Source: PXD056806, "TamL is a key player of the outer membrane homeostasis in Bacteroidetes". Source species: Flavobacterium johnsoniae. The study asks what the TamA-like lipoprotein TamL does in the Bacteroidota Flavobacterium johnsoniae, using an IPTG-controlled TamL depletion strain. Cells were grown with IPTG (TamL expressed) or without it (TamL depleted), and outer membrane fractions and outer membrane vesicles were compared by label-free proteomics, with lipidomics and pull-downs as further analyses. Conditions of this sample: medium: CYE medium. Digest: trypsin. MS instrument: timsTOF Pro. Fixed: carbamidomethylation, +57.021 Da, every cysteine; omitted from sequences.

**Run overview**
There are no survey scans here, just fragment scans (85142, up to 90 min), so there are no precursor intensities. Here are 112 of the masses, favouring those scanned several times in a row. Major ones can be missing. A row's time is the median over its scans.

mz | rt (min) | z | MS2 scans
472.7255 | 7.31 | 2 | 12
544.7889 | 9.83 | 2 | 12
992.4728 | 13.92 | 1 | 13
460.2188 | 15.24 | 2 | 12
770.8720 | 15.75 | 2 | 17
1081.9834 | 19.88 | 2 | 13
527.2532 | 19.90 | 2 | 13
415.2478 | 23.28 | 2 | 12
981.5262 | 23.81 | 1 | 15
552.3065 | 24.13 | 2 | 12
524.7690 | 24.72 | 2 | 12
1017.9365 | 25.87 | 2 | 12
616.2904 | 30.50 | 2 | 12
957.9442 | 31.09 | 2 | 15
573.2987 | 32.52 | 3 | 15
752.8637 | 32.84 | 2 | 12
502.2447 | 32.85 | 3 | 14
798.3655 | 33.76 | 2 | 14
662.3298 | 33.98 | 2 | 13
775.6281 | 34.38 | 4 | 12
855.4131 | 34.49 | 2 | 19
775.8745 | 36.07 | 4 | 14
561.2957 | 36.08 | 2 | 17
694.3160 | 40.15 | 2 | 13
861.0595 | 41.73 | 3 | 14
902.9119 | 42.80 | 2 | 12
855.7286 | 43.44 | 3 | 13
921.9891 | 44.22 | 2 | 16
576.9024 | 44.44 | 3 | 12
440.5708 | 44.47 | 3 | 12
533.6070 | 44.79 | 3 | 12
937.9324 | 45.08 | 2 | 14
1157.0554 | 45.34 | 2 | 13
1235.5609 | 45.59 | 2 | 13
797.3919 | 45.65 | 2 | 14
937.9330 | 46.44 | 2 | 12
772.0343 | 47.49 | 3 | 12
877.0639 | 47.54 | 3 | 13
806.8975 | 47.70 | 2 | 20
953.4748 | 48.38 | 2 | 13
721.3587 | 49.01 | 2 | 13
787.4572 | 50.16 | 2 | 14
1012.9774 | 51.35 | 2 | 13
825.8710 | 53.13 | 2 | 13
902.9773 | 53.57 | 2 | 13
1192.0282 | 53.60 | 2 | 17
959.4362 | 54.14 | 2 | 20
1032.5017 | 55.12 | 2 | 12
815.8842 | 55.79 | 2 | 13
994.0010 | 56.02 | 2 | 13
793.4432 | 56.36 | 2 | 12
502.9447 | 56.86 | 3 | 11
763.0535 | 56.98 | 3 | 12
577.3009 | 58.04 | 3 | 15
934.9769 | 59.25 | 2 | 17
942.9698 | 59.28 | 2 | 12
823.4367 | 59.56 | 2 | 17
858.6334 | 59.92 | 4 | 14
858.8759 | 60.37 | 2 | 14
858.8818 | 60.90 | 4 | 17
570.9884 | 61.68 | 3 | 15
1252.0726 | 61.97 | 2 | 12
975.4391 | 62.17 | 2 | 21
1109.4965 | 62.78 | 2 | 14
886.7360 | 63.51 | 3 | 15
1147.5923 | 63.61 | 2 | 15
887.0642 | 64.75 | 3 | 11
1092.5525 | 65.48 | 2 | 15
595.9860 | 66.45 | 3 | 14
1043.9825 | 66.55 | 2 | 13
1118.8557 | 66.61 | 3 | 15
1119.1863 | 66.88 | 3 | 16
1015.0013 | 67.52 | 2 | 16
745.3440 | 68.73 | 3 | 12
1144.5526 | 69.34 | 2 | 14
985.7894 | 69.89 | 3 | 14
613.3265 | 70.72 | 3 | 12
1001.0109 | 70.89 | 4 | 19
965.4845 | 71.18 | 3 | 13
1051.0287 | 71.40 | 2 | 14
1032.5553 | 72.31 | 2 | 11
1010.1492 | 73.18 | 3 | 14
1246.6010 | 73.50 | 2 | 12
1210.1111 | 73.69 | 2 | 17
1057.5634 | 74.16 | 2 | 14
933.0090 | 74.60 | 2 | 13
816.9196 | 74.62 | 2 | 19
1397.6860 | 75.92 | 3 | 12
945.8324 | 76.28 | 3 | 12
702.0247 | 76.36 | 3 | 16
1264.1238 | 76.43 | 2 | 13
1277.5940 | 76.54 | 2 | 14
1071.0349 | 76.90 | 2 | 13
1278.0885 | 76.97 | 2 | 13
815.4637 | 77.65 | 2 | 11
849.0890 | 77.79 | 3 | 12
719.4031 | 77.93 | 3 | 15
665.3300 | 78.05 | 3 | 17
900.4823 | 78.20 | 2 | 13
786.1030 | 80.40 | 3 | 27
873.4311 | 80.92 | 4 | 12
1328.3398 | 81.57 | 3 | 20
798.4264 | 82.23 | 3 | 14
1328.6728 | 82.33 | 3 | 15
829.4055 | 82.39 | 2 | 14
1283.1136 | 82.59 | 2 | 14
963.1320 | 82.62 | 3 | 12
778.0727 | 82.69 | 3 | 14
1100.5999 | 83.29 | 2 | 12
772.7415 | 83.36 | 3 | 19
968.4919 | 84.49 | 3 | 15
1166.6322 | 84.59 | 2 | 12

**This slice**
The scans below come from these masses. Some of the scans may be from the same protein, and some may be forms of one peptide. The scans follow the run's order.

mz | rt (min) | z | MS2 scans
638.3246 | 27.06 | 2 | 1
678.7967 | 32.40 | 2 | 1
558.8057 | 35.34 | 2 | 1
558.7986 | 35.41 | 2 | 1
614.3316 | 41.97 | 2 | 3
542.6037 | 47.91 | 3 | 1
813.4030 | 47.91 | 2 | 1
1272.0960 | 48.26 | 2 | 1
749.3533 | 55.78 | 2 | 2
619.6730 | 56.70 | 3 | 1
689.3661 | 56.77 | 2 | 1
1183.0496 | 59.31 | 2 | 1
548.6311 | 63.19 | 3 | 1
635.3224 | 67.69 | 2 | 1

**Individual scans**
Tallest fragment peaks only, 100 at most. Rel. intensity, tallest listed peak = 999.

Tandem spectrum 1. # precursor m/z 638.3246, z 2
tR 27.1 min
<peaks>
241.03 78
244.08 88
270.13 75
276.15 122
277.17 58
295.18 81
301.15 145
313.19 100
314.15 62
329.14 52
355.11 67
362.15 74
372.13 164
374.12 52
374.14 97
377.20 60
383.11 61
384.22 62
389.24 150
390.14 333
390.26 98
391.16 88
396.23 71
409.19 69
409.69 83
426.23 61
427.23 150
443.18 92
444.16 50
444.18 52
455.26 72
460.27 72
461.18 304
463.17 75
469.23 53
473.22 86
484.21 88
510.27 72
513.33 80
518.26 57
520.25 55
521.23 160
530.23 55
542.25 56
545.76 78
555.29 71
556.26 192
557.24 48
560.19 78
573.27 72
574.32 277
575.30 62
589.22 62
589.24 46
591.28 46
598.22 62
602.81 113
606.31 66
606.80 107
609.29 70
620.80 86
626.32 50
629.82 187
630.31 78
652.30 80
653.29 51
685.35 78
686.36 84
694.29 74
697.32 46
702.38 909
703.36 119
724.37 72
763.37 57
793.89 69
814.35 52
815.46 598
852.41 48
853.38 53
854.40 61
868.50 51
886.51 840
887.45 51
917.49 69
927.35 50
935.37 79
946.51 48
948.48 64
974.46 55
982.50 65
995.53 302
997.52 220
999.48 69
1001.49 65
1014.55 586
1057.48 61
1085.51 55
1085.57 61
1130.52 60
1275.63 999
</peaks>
Hits:
#1 CTQAIQNAIEK: 99%
From: Polygalacturonase-like protein Glycoside hydrolase family 28 (Fjoh_4088, A5FCH6)
Peak identities: 1275.63 (precursor); 702.38 (y6); 886.51 (y8); 815.46 (y7); 1014.55 (y9); 390.14 (b3); 461.18 (b4); 574.32 (y5); 997.52 (y9-NH3); 556.26 (b5-H2O); 629.82 (precursor-NH3 2+); 372.13 (b3-H2O); 389.24 (y3); 301.15 (int(TQA)); 276.15 (y2); 244.08 (b2-H2O); 685.35 (y6-NH3); 362.15 (a3); 460.27 (y4); 314.15 (int(QNA)); 868.50 (y8-H2O); 444.16 (b4-NH3); 557.24 (b5-NH3)

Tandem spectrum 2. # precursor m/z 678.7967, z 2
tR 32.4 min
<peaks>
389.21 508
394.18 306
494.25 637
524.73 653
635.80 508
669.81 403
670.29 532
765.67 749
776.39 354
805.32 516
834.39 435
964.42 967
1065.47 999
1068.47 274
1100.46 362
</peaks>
Hits:
#1 YQTMWEEQNK: 90%
From: Polygalacturonase-like protein Glycoside hydrolase family 28 (Fjoh_4088, A5FCH6)
Peak identities: 1065.47 (y8); 964.42 (y7); 524.73 (y8-NH3 2+); 670.29 (precursor-NH3 2+); 389.21 (y3); 669.81 (precursor-H2O 2+)

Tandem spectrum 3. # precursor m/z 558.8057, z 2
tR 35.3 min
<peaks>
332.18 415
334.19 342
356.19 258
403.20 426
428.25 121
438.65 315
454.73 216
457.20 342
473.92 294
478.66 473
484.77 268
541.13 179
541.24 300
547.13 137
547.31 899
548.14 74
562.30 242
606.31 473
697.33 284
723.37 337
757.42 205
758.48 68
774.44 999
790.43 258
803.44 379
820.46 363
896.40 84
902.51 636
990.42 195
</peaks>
Hits:
#1 DVQNITITGR: 90%
From: Polygalacturonase-like protein Glycoside hydrolase family 28 (Fjoh_4088, A5FCH6)
Peak identities: 774.44 (y7); 547.31 (y5); 902.51 (y8); 457.20 (b4); 757.42 (y7-NH3); 428.25 (y4-H2O)

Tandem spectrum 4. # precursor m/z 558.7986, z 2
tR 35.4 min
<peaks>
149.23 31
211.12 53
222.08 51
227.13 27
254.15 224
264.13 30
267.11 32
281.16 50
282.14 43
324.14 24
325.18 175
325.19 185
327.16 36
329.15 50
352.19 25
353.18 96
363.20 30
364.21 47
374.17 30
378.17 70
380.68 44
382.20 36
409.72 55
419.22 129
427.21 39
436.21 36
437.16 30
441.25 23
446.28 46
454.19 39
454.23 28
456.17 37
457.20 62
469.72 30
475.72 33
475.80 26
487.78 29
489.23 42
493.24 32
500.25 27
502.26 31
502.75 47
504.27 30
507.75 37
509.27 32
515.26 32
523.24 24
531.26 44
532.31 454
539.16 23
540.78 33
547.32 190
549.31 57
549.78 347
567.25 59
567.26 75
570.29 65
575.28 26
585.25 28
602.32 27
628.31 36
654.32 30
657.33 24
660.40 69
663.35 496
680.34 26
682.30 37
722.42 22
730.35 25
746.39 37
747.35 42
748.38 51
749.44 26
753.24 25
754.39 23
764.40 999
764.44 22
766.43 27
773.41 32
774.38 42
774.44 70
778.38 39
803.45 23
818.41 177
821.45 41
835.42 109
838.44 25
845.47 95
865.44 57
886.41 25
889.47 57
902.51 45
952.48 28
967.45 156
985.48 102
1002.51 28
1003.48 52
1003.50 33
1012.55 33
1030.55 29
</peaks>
The same precursor as scan 3 and at about the same time. Recurring here: that scan's b4, y5, y7 and y8.
Hits:
#1 DVQNITITGR: 90%
From: Polygalacturonase-like protein Glycoside hydrolase family 28 (Fjoh_4088, A5FCH6)
Peak identities: 547.32 (y5); 774.44 (y7); 660.40 (y6); 570.29 (b5); 457.20 (b4); 446.28 (y4); 902.51 (y8)

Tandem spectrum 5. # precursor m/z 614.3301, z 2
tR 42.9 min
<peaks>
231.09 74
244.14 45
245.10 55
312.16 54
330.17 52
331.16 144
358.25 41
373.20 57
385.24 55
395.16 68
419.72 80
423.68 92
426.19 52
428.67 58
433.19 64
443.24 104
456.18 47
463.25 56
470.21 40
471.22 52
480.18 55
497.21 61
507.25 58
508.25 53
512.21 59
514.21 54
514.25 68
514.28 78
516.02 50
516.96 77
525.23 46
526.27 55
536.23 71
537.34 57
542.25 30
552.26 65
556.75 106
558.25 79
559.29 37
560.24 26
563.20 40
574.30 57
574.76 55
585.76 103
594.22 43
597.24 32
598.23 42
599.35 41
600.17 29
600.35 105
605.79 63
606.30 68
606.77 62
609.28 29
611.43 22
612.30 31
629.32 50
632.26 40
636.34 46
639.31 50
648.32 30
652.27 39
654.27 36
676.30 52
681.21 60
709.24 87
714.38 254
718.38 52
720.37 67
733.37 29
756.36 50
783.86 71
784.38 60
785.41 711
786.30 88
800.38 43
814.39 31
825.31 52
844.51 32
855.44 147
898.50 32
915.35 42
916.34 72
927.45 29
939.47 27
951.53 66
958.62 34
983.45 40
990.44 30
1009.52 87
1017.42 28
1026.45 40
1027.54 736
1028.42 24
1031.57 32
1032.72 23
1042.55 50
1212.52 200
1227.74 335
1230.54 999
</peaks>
Hits:
#1 TVEIADGANIPK: 90%
From: Transcriptional regulator, BadM/Rrf2 family (SAMN05444388_113105, A0A1M5UD17)
Peak identities: 1027.54 (y10); 785.41 (y8); 714.38 (y7); 443.24 (b4); 1009.52 (y10-H2O); 514.28 (b5); 312.16 (b3-H2O); 330.17 (b3); 629.32 (b6); 599.35 (y6); 898.50 (y9)

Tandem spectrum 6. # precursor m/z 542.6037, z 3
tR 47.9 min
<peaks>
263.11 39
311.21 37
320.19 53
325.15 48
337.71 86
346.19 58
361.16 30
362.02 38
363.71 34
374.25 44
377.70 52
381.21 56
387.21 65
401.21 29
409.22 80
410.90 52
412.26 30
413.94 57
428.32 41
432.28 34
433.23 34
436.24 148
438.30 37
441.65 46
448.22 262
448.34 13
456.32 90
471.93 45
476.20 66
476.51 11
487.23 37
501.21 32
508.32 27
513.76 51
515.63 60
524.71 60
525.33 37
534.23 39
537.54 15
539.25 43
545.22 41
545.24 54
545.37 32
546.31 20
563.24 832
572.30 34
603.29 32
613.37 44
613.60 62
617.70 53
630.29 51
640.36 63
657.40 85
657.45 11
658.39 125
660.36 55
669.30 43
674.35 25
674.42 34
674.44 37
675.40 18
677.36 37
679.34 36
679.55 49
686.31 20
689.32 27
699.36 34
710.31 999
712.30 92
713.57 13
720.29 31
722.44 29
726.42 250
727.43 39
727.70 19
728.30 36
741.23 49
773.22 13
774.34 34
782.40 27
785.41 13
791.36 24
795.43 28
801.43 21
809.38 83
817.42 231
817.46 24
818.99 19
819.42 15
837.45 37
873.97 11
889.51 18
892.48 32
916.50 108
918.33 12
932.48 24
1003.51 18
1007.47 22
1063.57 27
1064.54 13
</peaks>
Hits:
#1 KITISNCVFDGTDR: 90%
From: Polygalacturonase-like protein Glycoside hydrolase family 28 (Fjoh_4088, A5FCH6)
Peak identities: 710.31 (y6); 563.24 (y5); 448.22 (y4); 817.42 (b7); 916.50 (b8); 456.32 (b4); 657.40 (b6); 809.38 (y7); 409.22 (b7 2+); 476.20 (y8-H2O 2+); 640.36 (b6-NH3); 320.19 (b6-H2O 2+); 428.32 (a4); 263.11 (int(FD)); 438.30 (b4-H2O); 1063.57 (b9)

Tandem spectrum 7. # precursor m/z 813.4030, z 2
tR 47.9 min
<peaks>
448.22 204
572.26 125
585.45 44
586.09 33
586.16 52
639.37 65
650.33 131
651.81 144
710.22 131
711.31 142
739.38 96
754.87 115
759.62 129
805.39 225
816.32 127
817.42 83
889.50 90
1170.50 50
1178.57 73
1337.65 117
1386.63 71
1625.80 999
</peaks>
Hits:
#1 KITISNCVFDGTDR: 60%
From: Polygalacturonase-like protein Glycoside hydrolase family 28 (Fjoh_4088, A5FCH6), if the peptide is right
Peak identities: 1625.80 (precursor); 448.22 (y4); 817.42 (b7); 1178.57 (b10); 639.37 (b6-H2O); 1170.50 (y10)

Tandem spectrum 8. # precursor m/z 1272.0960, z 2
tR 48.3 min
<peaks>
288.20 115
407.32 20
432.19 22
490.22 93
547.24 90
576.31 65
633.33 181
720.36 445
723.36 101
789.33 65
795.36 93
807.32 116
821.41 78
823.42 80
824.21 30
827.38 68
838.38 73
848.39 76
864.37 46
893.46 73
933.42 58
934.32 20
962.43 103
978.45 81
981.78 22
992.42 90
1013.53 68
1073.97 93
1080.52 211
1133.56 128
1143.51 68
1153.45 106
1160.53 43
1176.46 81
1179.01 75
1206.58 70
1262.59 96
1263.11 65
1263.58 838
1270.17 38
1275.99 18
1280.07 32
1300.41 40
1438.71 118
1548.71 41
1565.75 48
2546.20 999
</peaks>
Hits:
#1 MMLNESTGIQTQQTSATSGNSSIR via the M+1 peak: 90%
From: TonB-dependent receptor, plug (Fjoh_3092, A5FFB9)
Peak identities: 720.36 (y7); 1080.52 (y11); 633.33 (y6); 288.20 (y2); 1262.59 (precursor-H2O 2+); 490.22 (b4); 821.41 (y8); 576.31 (y5); 789.33 (b7-H2O); 1565.75 (y15); 864.37 (b8); 1548.71 (y15-NH3)

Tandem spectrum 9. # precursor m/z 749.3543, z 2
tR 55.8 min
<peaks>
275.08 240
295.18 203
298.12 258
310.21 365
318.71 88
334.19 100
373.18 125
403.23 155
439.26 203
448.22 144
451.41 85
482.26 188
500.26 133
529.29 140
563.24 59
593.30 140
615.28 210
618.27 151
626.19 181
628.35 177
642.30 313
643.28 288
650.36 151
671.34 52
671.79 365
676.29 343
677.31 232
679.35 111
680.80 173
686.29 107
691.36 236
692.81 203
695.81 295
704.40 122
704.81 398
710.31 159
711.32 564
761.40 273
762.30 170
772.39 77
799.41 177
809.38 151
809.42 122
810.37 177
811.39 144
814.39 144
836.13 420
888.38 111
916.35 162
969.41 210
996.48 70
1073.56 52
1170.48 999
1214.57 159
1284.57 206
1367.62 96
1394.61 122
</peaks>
Against scan 6, the neutral mass is about 128.10 Da lighter. Shared peaks include scan 6's y4, y5, y6 and y7.
Hits:
#1 ITISNCVFDGTDR: 99%
From: Polygalacturonase-like protein Glycoside hydrolase family 28 (Fjoh_4088, A5FCH6)
Peak identities: 1170.48 (y10); 310.21 (b3-H2O); 969.41 (y8); 692.81 (y12 2+); 710.31 (y6); 809.38 (y7); 448.22 (y4); 529.29 (b5); 373.18 (y3-H2O); 563.24 (y5)

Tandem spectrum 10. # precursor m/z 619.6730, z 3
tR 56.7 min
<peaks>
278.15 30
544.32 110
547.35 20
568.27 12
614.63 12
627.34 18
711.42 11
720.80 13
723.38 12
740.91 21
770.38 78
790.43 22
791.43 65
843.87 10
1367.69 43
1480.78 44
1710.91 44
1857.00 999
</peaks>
Hits:
#1 GRGGVVEDIRVDNIVMK: 90%
From: Polygalacturonase-like protein Glycoside hydrolase family 28 (Fjoh_4088, A5FCH6)
Peak identities: 1857.00 (precursor); 544.32 (y9 2+); 770.38 (b8); 1710.91 (b16); 1480.78 (b14); 1367.69 (b13); 278.15 (y2); 790.43 (b15 2+); 740.91 (b14 2+); 627.34 (b12 2+)

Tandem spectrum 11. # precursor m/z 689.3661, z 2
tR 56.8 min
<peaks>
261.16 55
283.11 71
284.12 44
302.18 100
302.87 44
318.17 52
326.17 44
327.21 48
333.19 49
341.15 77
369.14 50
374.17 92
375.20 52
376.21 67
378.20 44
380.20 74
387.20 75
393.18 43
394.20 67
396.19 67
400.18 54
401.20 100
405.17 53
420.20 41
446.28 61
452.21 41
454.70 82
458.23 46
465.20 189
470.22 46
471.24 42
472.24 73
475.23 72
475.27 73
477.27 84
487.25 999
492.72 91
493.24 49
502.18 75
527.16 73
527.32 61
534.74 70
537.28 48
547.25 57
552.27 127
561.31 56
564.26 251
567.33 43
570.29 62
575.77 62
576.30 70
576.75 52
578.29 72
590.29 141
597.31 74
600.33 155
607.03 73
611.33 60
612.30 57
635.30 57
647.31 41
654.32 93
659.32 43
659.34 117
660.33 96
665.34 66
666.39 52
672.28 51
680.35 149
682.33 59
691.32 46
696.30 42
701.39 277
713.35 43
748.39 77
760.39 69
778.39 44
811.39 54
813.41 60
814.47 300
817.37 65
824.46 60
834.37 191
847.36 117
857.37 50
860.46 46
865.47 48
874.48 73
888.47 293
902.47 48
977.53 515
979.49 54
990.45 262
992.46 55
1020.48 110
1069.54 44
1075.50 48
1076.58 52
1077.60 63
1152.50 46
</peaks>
Hits:
#1 TAEVYLTIPENK: 99%
From: NfeD-like C-terminal, partner-binding (SAMN05444388_10854, A0A1M5R8K9)
Peak identities: 487.25 (y4); 977.53 (y8); 814.47 (y7); 701.39 (y6); 564.26 (b5); 600.33 (y5); 680.35 (precursor-H2O 2+); 659.34 (b6-H2O); 401.20 (b4); 477.27 (int(VYLT)); 760.39 (b7-H2O); 261.16 (y2); 1076.58 (y9); 470.22 (y4-NH3); 284.12 (b3-H2O); 378.20 (int(YLT)); 778.39 (b7)

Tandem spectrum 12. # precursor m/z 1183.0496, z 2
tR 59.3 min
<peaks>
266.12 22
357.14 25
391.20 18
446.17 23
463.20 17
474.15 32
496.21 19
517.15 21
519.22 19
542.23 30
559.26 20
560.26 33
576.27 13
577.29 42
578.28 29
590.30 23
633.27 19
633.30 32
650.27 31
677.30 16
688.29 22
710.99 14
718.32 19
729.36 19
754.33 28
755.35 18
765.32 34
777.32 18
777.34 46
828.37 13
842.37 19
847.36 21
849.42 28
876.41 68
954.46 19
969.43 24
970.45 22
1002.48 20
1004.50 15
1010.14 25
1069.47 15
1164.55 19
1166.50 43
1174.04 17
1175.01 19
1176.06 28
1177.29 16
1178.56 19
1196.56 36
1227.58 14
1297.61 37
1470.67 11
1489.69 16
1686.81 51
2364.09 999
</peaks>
Hits: none found

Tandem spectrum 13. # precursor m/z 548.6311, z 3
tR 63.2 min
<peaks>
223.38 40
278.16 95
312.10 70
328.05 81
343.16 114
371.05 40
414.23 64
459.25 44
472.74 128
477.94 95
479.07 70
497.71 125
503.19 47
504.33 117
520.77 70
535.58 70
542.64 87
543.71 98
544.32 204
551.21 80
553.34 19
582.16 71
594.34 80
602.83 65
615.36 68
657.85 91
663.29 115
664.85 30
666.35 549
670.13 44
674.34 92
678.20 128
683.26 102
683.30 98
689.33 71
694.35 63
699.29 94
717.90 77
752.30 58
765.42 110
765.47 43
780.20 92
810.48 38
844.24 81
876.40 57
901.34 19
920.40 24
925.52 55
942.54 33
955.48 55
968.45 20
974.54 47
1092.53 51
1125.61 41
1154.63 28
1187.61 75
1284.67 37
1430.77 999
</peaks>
Relative to scan 10, the neutral mass is about 213.13 Da lighter. Recurring here: that scan's y2 and y9 2+. Moved by the same mass, divided by the ion's charge: scan 10's b12 2+ to 520.77 (b10 2+ here).
Hits:
#1 GGVVEDIRVDNIVMK: 99%
From: Polygalacturonase-like protein Glycoside hydrolase family 28 (Fjoh_4088, A5FCH6)
Peak identities: 1430.77 (y12); 666.35 (y11 2+); 544.32 (y9 2+); 343.16 (int(DNI)); 765.42 (y13 2+); 278.16 (y2); 657.85 (y11-NH3 2+); 542.64 (precursor-H2O 3+); 520.77 (b10 2+); 925.52 (b9); 974.54 (y8)

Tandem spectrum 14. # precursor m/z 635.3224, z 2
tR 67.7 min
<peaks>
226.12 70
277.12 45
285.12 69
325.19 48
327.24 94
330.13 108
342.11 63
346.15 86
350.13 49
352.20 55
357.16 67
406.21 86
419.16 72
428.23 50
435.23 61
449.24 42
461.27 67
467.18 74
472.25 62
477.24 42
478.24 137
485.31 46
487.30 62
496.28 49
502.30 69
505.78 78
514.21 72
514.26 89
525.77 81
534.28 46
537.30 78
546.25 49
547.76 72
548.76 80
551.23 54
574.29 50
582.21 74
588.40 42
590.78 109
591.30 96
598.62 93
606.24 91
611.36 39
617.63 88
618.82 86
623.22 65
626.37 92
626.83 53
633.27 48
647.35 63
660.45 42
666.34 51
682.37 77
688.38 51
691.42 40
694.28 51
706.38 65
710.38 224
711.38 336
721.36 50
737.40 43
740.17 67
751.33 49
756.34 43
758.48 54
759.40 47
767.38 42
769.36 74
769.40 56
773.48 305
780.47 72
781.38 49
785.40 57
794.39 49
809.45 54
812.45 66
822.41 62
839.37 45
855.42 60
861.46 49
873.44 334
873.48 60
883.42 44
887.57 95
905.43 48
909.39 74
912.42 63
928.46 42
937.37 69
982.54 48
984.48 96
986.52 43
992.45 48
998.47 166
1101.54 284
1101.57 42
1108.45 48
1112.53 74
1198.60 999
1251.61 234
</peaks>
Hits:
#1 APDLYSFDLTK: 99%
From: NUDIX domain-containing protein (SAMN05444388_104192, A0A1M5MIL3)
Peak identities: 1198.60 (y10); 873.44 (y7); 1101.54 (y9); 710.38 (y6); 909.39 (b8); 855.42 (y7-H2O); 350.13 (int(SFD)); 986.52 (y8); 477.24 (int(FDLT))

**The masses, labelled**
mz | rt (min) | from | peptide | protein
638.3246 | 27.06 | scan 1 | CTQAIQNAIEK | Polygalacturonase-like protein Glycoside hydrolase family 28 (A5FCH6)
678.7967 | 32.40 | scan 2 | YQTMWEEQNK | Polygalacturonase-like protein Glycoside hydrolase family 28 (A5FCH6)
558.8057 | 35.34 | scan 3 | DVQNITITGR | Polygalacturonase-like protein Glycoside hydrolase family 28 (A5FCH6)
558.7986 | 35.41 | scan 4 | DVQNITITGR | Polygalacturonase-like protein Glycoside hydrolase family 28 (A5FCH6)
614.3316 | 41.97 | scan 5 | TVEIADGANIPK | Transcriptional regulator, BadM/Rrf2 family (A0A1M5UD17)
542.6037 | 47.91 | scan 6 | KITISNCVFDGTDR | Polygalacturonase-like protein Glycoside hydrolase family 28 (A5FCH6)
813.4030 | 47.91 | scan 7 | KITISNCVFDGTDR (uncertain) | Polygalacturonase-like protein Glycoside hydrolase family 28 (A5FCH6), if the peptide is right
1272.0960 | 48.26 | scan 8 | MMLNESTGIQTQQTSATSGNSSIR via the M+1 peak | TonB-dependent receptor, plug (A5FFB9)
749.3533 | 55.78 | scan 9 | ITISNCVFDGTDR | Polygalacturonase-like protein Glycoside hydrolase family 28 (A5FCH6)
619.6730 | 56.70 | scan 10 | GRGGVVEDIRVDNIVMK | Polygalacturonase-like protein Glycoside hydrolase family 28 (A5FCH6)
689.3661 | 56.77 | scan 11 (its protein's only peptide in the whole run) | TAEVYLTIPENK | NfeD-like C-terminal, partner-binding (A0A1M5R8K9) (rests on one peptide)
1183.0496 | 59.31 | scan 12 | unlabelled | -
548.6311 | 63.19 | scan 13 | GGVVEDIRVDNIVMK | Polygalacturonase-like protein Glycoside hydrolase family 28 (A5FCH6)
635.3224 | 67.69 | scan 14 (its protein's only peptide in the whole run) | APDLYSFDLTK | NUDIX domain-containing protein (A0A1M5MIL3) (rests on one peptide)

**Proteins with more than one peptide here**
- Scans 1, 2, 3, 4, 6, 9, 10 and 13: 7 peptides of Polygalacturonase-like protein Glycoside hydrolase family 28 (Fjoh_4088, A5FCH6). These scans cover residues 38-48, 118-127, 156-165, 304-317 and 326-342 of its 522 residues. Scan 7 may belong here too.